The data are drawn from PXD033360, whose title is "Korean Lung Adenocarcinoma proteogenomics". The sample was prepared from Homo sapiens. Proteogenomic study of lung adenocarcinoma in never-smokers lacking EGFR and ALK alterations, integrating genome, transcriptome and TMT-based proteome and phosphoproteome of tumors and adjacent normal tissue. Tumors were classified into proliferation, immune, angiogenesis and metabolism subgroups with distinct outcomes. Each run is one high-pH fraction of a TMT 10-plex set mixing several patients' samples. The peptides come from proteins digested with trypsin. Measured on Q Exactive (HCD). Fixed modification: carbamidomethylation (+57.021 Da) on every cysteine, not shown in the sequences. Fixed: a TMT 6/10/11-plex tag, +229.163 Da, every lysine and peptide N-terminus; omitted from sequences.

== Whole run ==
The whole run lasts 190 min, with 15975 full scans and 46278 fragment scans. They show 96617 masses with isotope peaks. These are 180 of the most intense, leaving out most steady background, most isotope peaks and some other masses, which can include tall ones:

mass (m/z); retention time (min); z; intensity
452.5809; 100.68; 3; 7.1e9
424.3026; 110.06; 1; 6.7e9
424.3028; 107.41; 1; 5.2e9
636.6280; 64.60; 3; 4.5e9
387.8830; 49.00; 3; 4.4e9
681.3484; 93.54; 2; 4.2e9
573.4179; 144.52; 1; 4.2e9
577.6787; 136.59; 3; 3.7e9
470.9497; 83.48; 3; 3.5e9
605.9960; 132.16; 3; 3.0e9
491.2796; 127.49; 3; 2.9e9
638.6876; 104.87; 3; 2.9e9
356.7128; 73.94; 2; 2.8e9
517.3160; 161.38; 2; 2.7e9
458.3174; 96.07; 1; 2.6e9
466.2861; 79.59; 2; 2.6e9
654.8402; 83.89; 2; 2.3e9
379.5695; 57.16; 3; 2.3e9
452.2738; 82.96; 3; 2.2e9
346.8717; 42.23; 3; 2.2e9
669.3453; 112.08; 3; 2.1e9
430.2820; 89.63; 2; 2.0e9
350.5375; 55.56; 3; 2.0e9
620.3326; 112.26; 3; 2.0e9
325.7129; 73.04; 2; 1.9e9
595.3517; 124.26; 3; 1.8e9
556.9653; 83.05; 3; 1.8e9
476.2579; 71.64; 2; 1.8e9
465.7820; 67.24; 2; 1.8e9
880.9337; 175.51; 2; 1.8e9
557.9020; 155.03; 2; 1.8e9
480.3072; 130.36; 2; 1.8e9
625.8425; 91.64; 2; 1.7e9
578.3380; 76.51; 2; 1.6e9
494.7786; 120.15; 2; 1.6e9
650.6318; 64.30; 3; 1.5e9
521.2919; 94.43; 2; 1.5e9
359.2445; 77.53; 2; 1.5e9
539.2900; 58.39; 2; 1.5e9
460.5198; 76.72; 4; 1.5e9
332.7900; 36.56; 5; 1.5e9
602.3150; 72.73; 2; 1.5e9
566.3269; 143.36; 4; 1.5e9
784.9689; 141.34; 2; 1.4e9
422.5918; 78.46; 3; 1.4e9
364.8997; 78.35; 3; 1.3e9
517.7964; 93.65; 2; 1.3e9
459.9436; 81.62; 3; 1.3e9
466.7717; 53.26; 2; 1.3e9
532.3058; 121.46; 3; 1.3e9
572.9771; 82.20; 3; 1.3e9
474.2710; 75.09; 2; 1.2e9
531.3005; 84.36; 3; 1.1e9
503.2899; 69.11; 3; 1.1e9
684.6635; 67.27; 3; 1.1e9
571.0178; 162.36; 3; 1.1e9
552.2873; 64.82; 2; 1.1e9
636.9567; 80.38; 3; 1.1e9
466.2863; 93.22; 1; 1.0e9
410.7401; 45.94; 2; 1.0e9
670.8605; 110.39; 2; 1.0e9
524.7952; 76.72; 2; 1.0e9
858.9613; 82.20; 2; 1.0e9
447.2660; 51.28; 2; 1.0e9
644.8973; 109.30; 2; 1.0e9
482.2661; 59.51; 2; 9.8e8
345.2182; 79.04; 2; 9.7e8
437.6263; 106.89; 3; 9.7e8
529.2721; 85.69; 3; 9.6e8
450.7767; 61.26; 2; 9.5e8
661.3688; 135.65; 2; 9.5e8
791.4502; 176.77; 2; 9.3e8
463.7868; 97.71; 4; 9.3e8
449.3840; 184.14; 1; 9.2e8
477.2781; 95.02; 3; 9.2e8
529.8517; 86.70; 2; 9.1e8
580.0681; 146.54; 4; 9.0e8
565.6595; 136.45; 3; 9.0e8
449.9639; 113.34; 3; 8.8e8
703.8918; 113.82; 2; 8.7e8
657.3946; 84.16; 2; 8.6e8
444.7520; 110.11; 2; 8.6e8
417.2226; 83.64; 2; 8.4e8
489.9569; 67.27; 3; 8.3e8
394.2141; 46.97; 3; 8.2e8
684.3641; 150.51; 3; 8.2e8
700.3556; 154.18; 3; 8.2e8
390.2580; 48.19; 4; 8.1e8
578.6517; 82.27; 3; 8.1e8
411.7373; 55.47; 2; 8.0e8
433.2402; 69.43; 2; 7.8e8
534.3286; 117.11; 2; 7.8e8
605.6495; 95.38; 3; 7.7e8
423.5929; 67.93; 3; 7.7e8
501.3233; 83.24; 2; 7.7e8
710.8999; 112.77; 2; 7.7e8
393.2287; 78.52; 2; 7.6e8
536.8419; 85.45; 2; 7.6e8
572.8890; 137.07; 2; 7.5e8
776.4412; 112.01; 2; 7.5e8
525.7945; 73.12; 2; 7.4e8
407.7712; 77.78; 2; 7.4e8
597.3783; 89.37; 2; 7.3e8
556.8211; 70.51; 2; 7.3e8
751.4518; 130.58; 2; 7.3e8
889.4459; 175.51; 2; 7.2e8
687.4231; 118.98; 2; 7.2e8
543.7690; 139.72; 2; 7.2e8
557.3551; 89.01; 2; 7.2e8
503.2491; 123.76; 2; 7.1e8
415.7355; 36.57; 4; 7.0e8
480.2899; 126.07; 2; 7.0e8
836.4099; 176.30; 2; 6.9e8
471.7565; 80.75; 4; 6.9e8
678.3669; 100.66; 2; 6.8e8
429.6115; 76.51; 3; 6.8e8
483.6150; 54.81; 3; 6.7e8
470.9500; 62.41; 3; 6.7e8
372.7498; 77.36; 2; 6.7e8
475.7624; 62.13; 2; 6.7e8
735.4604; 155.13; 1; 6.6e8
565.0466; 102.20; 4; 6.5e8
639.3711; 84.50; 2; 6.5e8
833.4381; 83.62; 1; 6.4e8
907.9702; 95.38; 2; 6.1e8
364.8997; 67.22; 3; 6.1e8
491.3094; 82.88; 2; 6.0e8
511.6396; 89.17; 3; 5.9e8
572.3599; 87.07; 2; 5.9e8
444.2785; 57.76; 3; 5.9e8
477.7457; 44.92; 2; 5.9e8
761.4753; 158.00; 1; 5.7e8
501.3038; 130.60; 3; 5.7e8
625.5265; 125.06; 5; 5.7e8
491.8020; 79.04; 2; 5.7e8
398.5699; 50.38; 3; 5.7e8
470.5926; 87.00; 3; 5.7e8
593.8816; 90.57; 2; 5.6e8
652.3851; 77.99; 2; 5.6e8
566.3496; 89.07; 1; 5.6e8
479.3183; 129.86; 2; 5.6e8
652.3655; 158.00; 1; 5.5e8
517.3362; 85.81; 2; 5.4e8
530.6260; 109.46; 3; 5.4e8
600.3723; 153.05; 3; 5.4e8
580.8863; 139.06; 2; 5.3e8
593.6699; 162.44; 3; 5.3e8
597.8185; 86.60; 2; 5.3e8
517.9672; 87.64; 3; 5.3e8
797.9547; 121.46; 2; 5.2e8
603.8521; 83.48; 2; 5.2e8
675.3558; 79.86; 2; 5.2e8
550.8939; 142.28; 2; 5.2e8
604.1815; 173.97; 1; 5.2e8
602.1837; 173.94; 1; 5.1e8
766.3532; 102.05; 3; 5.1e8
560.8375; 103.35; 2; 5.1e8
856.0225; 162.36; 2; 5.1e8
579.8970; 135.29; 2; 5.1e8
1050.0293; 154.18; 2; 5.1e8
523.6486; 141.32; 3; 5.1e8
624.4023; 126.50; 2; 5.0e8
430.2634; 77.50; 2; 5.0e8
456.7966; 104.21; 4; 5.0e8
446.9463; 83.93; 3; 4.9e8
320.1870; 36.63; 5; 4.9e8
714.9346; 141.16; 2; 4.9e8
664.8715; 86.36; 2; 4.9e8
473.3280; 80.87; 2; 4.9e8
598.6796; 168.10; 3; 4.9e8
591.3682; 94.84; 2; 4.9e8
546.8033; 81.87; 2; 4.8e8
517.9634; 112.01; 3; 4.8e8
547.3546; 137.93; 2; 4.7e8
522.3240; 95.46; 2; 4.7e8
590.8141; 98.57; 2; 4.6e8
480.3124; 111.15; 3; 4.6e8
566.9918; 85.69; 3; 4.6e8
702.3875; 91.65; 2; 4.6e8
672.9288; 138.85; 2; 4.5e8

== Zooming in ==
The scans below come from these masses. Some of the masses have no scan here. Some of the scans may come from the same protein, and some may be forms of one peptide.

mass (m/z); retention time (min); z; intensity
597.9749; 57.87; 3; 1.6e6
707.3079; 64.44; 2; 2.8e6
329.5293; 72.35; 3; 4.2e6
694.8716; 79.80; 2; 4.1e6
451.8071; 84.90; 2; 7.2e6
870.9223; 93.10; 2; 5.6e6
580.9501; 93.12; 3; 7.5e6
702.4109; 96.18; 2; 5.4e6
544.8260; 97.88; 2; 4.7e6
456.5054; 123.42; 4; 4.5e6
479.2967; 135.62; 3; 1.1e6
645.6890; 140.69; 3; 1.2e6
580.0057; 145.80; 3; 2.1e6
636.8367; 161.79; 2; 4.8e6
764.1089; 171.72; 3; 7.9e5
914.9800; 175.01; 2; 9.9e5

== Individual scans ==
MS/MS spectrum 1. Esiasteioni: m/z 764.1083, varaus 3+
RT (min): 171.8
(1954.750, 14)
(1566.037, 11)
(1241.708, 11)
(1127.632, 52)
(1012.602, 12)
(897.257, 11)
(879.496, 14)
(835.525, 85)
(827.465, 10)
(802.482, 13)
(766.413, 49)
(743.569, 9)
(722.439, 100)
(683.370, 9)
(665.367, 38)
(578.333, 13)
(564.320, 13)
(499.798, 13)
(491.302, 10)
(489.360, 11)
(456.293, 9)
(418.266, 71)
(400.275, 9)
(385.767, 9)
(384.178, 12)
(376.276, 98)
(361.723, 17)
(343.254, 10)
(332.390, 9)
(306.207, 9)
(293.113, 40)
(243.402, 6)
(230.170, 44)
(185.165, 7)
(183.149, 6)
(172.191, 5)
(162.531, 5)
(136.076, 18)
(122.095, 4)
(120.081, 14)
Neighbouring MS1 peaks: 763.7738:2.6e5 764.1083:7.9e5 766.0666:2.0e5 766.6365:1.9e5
Candidates:
  LGPPQIYELVALTSSDK at M+1 99%
Annotation: 136.076 immonium Y | 230.170 cleaved tag | 293.113 internal YE | 343.254 b1 | 376.276 y1 | 400.275 b2 | 491.302 y2 | 578.333 y3 | 665.367 y4 | 722.439 b5 | 766.413 y5 | 835.525 b6 | 879.496 y6 | 1127.632 b8

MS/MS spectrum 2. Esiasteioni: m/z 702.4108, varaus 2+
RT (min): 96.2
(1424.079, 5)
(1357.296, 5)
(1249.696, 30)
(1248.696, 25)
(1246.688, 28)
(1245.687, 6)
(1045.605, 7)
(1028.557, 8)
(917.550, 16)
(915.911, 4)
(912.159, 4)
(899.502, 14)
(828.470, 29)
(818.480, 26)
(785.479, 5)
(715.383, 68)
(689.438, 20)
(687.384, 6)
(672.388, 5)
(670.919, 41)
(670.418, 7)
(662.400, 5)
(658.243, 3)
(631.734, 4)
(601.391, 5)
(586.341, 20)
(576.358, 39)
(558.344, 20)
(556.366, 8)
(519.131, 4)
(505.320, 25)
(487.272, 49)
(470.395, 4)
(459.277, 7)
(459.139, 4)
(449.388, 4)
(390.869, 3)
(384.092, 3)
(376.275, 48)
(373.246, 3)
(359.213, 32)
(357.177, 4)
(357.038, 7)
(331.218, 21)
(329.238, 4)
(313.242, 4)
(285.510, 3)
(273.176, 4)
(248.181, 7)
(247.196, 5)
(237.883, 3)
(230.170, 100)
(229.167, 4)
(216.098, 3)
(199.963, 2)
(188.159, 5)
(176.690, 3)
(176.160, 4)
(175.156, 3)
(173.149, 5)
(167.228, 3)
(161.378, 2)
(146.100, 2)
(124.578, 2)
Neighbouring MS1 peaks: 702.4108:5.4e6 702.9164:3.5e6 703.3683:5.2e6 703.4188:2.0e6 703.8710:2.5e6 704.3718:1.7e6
Candidates:
  EQVEIAEK 99%
Annotation: 230.170 cleaved tag | 331.218 a1 | 357.177 internal QVE | 359.213 b1 | 376.275 y1 | 459.277 y6 2+ | 487.272 b2 | 505.320 y2 | 558.344 a3 | 576.358 y3 | 586.341 b3 | 687.384 a4 | 689.438 y4 | 715.383 b4 | 818.480 y5 | 828.470 b5 | 899.502 b6 | 917.550 y6 | 1028.557 b7 | 1045.605 y7

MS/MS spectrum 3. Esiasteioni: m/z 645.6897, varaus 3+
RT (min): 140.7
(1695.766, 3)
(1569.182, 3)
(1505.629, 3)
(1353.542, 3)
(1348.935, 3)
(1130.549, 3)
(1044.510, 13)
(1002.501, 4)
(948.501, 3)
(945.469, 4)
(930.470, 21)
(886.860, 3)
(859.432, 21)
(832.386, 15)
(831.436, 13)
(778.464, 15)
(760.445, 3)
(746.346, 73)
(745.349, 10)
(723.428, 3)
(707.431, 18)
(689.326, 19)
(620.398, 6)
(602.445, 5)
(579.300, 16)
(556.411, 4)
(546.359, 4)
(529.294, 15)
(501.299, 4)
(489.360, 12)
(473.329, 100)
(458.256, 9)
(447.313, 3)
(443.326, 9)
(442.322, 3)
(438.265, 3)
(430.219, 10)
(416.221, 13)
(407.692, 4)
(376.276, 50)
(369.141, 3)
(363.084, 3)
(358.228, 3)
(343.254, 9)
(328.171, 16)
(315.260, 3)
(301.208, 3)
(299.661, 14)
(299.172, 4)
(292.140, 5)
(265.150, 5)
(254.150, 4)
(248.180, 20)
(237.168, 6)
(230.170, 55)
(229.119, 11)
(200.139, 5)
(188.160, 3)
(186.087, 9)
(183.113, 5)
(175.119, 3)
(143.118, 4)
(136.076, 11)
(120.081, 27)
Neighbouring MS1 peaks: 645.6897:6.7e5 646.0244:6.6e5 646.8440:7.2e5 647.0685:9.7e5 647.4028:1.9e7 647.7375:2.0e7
Candidates:
  NNACGIANLASFPK 99%
Annotation: 120.081 immonium F | 186.087 internal NA | 230.170 cleaved tag | 237.168 y2 2+ | 299.172 internal IAN | 376.276 y1 | 458.256 b2 | 473.329 y2 | 501.299 a3 | 529.294 b3 | 620.398 y3 | 689.326 b4 | 707.431 y4 | 746.346 b5 | 778.464 y5 | 831.436 a6 | 859.432 b6 | 930.470 b7 | 1044.510 b8

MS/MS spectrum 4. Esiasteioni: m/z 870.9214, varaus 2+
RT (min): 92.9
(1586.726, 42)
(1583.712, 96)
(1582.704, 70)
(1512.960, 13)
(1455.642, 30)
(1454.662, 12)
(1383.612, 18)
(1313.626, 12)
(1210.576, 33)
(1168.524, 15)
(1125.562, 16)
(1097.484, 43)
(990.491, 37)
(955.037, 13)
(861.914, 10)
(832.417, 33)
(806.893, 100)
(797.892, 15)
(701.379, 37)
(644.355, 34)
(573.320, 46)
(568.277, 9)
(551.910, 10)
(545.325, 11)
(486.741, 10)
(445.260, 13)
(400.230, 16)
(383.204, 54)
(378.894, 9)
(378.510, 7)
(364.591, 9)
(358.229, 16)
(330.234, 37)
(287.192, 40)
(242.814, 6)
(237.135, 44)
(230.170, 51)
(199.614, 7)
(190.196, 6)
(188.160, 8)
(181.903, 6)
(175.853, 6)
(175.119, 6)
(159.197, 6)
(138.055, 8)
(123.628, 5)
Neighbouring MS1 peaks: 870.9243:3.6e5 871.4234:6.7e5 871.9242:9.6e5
Candidates:
  GASQAGMTGYGMPRQ 99%
Annotation: 230.170 cleaved tag | 287.192 b1 | 330.234 a2 | 358.229 b2 | 383.204 y3-NH3 | 400.230 y3 | 445.260 b3 | 545.325 a4 | 573.320 b4 | 644.355 b5 | 701.379 b6 | 797.892 b14 2+ | 832.417 b7 | 861.914 prec-H2O 2+ | 990.491 b9 | 1097.484 y10 | 1168.524 y11 | 1210.576 b11 | 1383.612 y13 | 1454.662 y14

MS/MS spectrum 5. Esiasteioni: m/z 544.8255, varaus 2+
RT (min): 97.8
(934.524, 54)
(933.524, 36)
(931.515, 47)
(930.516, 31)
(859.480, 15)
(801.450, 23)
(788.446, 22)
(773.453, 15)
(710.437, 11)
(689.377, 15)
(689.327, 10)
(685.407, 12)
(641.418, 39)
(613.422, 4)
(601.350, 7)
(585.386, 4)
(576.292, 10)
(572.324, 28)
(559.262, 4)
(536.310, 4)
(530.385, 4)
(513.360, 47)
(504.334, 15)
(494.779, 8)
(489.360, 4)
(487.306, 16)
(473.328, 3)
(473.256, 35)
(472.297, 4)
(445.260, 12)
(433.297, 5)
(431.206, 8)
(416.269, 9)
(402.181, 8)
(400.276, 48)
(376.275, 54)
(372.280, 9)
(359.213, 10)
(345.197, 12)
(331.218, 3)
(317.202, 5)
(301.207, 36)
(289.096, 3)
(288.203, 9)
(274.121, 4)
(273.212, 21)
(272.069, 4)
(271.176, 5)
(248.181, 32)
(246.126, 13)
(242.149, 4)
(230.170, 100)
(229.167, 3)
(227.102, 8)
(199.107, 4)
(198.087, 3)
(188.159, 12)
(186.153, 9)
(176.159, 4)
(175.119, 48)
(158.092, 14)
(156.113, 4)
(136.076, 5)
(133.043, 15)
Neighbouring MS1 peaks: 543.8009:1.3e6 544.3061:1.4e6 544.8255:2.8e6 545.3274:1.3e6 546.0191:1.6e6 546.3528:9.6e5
Candidates:
  AVIQCLR 99%
Annotation: 133.043 immonium C(cam) | 158.092 y1-NH3 | 175.119 y1 | 230.170 cleaved tag | 271.176 y2-NH3 | 273.212 a1 | 288.203 y2 | 301.207 b1 | 372.280 a2 | 400.276 b2 | 402.181 internal IQC | 431.206 y3-NH3 | 513.360 b3 | 536.310 prec-NH3 2+ | 559.262 y4-NH3 | 576.292 y4 | 613.422 a4 | 641.418 b4 | 689.377 y5 | 773.453 a5 | 788.446 y6 | 801.450 b5

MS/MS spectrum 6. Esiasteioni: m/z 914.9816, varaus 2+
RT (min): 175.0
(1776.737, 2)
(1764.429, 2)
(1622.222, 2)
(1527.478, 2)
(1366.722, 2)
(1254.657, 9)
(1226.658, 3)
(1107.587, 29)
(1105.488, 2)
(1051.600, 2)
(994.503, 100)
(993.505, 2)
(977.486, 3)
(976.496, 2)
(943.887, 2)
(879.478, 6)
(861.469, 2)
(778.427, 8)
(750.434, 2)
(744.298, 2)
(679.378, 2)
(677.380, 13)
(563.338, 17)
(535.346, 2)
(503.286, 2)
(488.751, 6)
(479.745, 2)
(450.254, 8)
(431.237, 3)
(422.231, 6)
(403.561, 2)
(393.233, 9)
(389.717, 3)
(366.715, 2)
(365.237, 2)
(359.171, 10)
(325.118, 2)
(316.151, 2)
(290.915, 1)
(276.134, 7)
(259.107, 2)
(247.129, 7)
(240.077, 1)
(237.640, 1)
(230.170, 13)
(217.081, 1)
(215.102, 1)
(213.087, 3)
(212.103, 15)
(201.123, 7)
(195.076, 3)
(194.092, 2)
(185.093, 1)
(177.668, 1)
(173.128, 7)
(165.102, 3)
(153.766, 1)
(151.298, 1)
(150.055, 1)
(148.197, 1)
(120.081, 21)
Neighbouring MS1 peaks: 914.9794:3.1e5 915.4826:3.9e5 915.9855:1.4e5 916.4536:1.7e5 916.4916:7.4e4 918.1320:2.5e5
Candidates:
  YGINTTDIFQTVDL 99%
Annotation: 120.081 immonium F | 173.128 internal TV-CO | 201.123 internal TV | 215.102 internal VD | 217.081 internal TD | 230.170 cleaved tag | 247.129 y2 | 276.134 internal FQ | 316.151 internal TVD | 365.237 a1 | 393.233 b1 | 450.254 b2 | 535.346 a3 | 563.338 b3 | 677.380 b4 | 750.434 a5 | 778.427 b5 | 861.469 b6-H2O | 879.478 b6 | 976.496 b7-H2O | 994.503 b7 | 1107.587 b8 | 1226.658 a9 | 1254.657 b9

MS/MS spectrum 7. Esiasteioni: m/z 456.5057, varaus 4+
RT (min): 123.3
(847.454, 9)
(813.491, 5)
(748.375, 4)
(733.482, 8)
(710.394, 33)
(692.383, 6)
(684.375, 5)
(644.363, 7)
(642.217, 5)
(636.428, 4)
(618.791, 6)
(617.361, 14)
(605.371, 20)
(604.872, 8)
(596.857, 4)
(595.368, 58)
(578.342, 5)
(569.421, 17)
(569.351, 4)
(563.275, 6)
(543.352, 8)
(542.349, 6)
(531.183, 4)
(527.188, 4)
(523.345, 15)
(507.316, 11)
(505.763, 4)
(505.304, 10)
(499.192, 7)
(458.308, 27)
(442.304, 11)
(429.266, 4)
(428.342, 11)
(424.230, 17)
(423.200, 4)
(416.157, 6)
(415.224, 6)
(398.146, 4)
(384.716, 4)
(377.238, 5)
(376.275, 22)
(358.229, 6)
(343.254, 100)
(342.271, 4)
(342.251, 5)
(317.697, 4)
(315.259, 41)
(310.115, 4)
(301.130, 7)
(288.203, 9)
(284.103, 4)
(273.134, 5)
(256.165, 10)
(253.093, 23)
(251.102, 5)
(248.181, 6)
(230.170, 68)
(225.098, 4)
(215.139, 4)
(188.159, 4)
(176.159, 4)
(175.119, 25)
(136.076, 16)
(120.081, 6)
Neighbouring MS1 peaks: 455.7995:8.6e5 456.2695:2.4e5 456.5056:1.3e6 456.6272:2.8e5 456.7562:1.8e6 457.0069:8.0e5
Candidates:
  IILEDYHDHGLLR 99%
Annotation: 136.076 immonium Y | 175.119 y1 | 225.098 internal HD-CO | 230.170 cleaved tag | 253.093 internal HD | 273.134 internal YH-CO | 288.203 y2 | 301.130 internal YH | 310.115 internal DHG | 315.259 a1 | 343.254 b1 | 415.224 y7-H2O 2+ | 416.157 internal DYH | 423.200 internal DHGL | 424.230 y7 2+ | 428.342 a2 | 458.308 y4 | 505.763 y8 2+ | 531.183 internal DYHD | 563.275 y9 2+ | 569.421 b3 | 578.342 y5-NH3 | 595.368 y5 | 618.791 y10-H2O 2+ | 692.383 y6-H2O | 710.394 y6 | 813.491 b5 | 847.454 y7

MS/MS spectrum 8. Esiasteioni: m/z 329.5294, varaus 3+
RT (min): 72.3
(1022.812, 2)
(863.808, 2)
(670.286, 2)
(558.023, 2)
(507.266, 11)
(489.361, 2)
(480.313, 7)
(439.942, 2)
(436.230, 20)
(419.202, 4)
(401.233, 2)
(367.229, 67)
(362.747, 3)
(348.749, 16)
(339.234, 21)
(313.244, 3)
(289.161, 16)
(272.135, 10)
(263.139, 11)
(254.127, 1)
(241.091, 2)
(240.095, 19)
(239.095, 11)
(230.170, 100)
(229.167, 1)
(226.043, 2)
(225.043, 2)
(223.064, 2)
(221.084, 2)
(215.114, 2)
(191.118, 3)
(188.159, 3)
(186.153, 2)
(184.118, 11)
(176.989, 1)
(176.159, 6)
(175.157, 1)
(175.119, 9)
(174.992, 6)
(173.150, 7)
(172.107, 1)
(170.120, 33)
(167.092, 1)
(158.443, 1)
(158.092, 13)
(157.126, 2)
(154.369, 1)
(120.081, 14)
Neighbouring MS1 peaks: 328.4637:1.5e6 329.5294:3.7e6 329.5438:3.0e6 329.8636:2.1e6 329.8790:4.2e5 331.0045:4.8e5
Candidates:
  HLAFGGR 99%
Annotation: 120.081 immonium F | 158.092 y1-NH3 | 175.119 y1 | 184.118 b1 2+ | 215.114 y2-NH3 | 230.170 cleaved tag | 272.135 y3-NH3 | 289.161 y3 | 339.234 a1 | 367.229 b1 | 419.202 y4-NH3 | 436.230 y4 | 480.313 b2 | 507.266 y5

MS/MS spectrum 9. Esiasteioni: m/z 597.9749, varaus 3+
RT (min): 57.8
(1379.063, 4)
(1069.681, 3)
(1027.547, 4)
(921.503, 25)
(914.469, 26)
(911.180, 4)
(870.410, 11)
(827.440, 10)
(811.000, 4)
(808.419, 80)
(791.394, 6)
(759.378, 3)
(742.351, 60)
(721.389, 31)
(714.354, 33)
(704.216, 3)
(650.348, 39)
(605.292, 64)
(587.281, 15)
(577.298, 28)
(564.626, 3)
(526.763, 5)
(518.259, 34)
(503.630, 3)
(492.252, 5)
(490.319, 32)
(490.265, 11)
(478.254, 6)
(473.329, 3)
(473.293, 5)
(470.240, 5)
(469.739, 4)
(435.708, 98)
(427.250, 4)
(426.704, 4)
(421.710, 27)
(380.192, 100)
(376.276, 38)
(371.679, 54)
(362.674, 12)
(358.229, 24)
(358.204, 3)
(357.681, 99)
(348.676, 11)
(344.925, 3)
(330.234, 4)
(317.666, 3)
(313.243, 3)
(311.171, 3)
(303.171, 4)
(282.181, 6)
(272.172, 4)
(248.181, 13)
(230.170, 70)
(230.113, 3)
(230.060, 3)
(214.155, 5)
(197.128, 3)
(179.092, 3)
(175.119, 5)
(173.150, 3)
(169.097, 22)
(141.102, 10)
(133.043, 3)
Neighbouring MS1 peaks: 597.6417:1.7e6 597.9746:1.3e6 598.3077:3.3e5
Candidates:
  QCSHQISACNK at M+1 99%
Annotation: 133.043 immonium C(cam) | 230.170 cleaved tag | 330.234 a1 | 358.229 b1 | 362.674 b4-H2O 2+ | 371.679 b4 2+ | 376.276 y1 | 426.704 b5-H2O 2+ | 435.708 b5 2+ | 473.293 y2-NH3 | 490.265 a2 | 490.319 y2 | 492.252 b6 2+ | 518.259 b2 | 526.763 b7-H2O 2+ | 577.298 a3 | 587.281 b3-H2O | 605.292 b3 | 650.348 y3 | 714.354 a4 | 721.389 y4 | 742.351 b4 | 791.394 y5-NH3 | 808.419 y5 | 870.410 b5 | 921.503 y6

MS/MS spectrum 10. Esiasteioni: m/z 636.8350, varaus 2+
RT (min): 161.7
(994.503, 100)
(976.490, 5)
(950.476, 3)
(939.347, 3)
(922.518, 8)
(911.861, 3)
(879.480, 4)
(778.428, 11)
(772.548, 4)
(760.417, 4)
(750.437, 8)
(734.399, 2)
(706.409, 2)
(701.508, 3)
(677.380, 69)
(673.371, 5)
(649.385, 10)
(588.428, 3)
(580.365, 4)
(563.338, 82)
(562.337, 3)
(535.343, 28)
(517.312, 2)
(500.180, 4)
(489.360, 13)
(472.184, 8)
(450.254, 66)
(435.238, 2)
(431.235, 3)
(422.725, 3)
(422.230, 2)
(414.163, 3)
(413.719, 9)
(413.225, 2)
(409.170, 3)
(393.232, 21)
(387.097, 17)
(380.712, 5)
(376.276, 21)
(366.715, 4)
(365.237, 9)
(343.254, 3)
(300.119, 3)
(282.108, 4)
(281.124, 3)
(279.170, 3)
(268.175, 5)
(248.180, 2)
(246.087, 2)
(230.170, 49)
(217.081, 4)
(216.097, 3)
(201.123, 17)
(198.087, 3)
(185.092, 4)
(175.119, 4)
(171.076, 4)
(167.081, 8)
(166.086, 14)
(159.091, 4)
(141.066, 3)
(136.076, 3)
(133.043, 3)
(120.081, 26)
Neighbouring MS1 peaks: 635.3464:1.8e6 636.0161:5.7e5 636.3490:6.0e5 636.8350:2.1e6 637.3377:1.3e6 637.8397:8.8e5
Compared with scan 6, the neutral mass is about 556.29 Da lighter. The peaks in common include scan 6's b1, b2, b3, b4, b5, b6 and b7.
Candidates:
  YGINTTDIF 99%
Annotation: 120.081 immonium F | 136.076 immonium Y | 166.086 y1 | 198.087 internal NT-H2O | 216.097 internal NT | 217.081 internal TD | 230.170 cleaved tag | 279.170 y2 | 365.237 a1 | 393.232 b1 | 450.254 b2 | 535.343 a3 | 563.338 b3 | 649.385 a4 | 677.380 b4 | 750.437 a5 | 760.417 b5-H2O | 778.428 b5 | 879.480 b6 | 976.490 b7-H2O | 994.503 b7

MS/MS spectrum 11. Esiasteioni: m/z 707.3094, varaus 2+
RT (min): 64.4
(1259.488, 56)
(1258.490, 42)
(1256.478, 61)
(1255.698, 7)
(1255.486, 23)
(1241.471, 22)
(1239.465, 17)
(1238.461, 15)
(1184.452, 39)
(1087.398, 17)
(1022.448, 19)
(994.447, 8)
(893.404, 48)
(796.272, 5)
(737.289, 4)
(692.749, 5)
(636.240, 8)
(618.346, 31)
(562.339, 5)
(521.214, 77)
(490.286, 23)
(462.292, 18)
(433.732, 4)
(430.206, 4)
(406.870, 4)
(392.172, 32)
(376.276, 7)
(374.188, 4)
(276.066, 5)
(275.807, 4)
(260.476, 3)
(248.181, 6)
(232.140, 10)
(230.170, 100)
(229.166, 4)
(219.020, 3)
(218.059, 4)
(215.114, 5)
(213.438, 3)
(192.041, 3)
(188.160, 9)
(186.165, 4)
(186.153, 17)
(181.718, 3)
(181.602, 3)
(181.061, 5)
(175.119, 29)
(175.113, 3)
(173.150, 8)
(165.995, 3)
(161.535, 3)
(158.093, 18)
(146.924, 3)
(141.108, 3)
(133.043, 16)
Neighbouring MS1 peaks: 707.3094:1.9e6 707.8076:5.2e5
Candidates:
  PYQCDECGR 99%
Annotation: 133.043 immonium C(cam) | 158.093 y1-NH3 | 175.119 y1 | 215.114 y2-NH3 | 230.170 cleaved tag | 232.140 y2 | 392.172 y3 | 462.292 a2 | 490.286 b2 | 521.214 y4 | 618.346 b3 | 636.240 y5 | 796.272 y6 | 893.404 b5 | 994.447 a6 | 1022.448 b6 | 1087.398 y8

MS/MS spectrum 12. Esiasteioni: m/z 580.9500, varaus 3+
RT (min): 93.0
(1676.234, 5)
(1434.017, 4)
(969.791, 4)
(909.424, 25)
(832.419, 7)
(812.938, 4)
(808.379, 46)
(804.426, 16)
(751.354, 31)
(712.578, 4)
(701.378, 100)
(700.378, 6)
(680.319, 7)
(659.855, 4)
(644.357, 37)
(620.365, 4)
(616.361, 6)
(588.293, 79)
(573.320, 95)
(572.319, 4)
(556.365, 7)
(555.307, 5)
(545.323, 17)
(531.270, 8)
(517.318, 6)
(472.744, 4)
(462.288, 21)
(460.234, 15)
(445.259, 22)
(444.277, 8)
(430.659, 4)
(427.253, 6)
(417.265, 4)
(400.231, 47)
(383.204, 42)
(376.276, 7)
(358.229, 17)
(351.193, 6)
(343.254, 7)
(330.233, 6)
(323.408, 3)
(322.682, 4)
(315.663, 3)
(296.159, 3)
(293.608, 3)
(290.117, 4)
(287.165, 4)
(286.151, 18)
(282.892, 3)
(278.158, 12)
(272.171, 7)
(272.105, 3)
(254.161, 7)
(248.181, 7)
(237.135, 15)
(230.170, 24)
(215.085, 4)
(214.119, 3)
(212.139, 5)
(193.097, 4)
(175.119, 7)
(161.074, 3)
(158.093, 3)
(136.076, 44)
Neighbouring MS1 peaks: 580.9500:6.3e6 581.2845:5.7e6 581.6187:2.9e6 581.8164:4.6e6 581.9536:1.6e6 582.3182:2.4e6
The same neutral mass as scan 4, at another charge and at about the same time. Recurring here: scan 4's b2, b3, b4, b5, b6, b7 and y3.
Candidates:
  GASQAGMTGYGMPRQ 99%
Annotation: 136.076 immonium Y | 230.170 cleaved tag | 254.161 internal PR | 272.105 internal GMT-H2O | 286.151 y2-NH3 | 290.117 internal GMT | 330.233 a2 | 358.229 b2 | 383.204 y3-NH3 | 400.231 y3 | 417.265 a3 | 427.253 b3-H2O | 445.259 b3 | 531.270 y4 | 545.323 a4 | 555.307 b4-H2O | 573.320 b4 | 588.293 y5 | 616.361 a5 | 644.357 b5 | 701.378 b6 | 751.354 y6 | 804.426 a7 | 808.379 y7 | 832.419 b7 | 909.424 y8

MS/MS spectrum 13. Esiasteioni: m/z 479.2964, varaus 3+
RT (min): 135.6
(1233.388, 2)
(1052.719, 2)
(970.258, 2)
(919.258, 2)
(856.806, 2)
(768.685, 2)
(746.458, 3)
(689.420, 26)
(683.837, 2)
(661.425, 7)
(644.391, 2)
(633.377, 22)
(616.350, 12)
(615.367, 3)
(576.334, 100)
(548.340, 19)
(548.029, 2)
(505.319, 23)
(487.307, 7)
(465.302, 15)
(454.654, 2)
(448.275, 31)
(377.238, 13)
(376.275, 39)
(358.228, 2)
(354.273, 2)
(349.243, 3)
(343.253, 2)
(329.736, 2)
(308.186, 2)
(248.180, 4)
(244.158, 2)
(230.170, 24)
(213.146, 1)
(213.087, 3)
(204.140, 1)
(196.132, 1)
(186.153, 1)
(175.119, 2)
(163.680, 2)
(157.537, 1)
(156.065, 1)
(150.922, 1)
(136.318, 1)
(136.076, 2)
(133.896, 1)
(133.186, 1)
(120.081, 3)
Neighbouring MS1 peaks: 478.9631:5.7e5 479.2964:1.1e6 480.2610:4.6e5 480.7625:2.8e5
Candidates:
  FAQIIQEK at M+1 99%
Annotation: 120.081 immonium F | 230.170 cleaved tag | 244.158 y2-H2O 2+ | 308.186 y3-H2O 2+ | 349.243 a1 | 376.275 y1 | 377.238 b1 | 448.275 b2 | 487.307 y2-H2O | 505.319 y2 | 548.340 a3 | 576.334 b3 | 615.367 y3-H2O | 616.350 y3-NH3 | 633.377 y3 | 661.425 a4 | 689.420 b4 | 746.458 y4

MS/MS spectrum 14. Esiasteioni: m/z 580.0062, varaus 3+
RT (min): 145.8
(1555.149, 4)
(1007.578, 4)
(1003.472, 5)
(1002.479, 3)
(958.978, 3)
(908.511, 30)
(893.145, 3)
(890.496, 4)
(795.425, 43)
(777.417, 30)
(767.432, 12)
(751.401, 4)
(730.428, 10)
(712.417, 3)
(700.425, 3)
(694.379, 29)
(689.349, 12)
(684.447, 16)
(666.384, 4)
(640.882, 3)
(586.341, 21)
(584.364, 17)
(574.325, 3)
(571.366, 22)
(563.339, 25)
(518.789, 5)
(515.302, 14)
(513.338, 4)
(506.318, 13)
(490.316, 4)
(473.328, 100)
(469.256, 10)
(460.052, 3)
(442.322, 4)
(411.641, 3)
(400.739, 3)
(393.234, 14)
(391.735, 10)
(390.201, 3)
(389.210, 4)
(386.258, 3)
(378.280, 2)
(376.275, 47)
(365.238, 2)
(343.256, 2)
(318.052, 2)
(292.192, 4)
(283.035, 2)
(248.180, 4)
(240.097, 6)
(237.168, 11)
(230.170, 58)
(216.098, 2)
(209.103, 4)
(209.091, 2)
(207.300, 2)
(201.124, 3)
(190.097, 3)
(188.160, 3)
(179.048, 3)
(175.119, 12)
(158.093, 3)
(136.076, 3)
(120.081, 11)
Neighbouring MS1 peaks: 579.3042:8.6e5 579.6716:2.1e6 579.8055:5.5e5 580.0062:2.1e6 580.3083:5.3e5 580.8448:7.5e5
Candidates:
  YLGMTLVEQPK at M+1 99%
Annotation: 136.076 immonium Y | 230.170 cleaved tag | 237.168 y2 2+ | 365.238 a1 | 376.275 y1 | 393.234 b1 | 473.328 y2 | 506.318 b2 | 563.339 b3 | 584.364 y3-NH3 | 666.384 a4 | 694.379 b4 | 712.417 y4-H2O | 730.428 y4 | 767.432 a5 | 777.417 b5-H2O | 795.425 b5 | 890.496 b6-H2O | 908.511 b6 | 1007.578 b7

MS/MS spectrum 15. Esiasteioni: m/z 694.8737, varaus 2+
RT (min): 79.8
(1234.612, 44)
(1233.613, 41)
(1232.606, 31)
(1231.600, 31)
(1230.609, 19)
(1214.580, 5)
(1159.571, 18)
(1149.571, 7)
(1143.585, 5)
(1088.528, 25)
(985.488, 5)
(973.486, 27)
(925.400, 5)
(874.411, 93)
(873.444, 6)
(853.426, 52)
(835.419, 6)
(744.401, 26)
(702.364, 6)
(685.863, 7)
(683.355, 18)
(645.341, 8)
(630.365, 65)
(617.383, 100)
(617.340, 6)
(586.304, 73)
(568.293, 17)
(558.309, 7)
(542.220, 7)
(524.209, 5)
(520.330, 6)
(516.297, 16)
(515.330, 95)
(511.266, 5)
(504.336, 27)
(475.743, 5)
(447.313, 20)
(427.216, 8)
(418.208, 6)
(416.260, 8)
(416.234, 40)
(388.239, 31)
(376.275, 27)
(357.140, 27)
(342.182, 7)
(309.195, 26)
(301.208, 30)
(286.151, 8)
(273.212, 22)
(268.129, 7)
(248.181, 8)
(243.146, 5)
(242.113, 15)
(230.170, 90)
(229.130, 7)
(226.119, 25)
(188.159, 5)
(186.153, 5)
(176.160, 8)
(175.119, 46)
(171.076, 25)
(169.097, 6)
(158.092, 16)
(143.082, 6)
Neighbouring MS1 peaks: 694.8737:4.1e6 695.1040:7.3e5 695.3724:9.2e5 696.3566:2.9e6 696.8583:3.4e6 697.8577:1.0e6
Candidates:
  ASQEGGDVLGAR 90%
Annotation: 158.092 y1-NH3 | 175.119 y1 | 229.130 y2-NH3 | 230.170 cleaved tag | 273.212 a1 | 286.151 y3-NH3 | 301.208 b1 | 388.239 b2 | 416.260 y4 | 515.330 y5 | 516.297 b3 | 645.341 b4 | 685.863 prec-H2O 2+ | 702.364 b5 | 744.401 y8 | 873.444 y9 | 874.411 b7 | 973.486 b8 | 1088.528 y11 | 1143.585 b10

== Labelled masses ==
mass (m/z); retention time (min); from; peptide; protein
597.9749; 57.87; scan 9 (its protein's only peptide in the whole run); QCSHQISACNK at M+1; F11 (rests on one peptide)
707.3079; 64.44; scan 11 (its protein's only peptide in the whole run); PYQCDECGR; ZNF22 (rests on one peptide)
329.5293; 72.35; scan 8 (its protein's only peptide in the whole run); HLAFGGR; WDR46 (rests on one peptide)
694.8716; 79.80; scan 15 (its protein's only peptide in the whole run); ASQEGGDVLGAR; LDLRAP1 (rests on one peptide)
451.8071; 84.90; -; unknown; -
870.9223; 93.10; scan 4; GASQAGMTGYGMPRQ; TAGLN2 (or a close relative)
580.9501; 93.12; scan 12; GASQAGMTGYGMPRQ; TAGLN2 (or a close relative)
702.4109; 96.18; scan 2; EQVEIAEK; AKAP9
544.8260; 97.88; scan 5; AVIQCLR; AKAP9
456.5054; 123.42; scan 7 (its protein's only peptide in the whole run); IILEDYHDHGLLR; TREM1 (rests on one peptide)
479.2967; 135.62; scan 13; FAQIIQEK at M+1; AKAP9
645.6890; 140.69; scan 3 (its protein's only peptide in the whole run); NNACGIANLASFPK; CTSK (rests on one peptide)
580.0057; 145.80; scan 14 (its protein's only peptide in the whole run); YLGMTLVEQPK at M+1; LDLRAP1 (rests on one peptide)
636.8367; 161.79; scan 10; YGINTTDIF; TAGLN2
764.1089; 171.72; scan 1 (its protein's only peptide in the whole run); LGPPQIYELVALTSSDK at M+1; ARHGEF11 (rests on one peptide)
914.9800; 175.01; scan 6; YGINTTDIFQTVDL; TAGLN2

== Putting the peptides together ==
- Scans 2, 5 and 13: 3 peptides of A-kinase anchor protein 9 (AKAP9, Q99996). These scans cover residues 2283-2290, 2627-2634 and 2873-2879 of its 3907 residues.
- Scans 4, 6, 10 and 12: 3 peptides of Transgelin-2 (TAGLN2, P37802). These scans cover residues 103-116 and 183-197 of its 199 residues. 1 of the peptides could also come from a close relative.
- Scans 14 and 15: 2 peptides of Low density lipoprotein receptor adapter protein 1 (LDLRAP1, Q5SW96). These scans cover residues 52-62 and 185-196 of its 308 residues.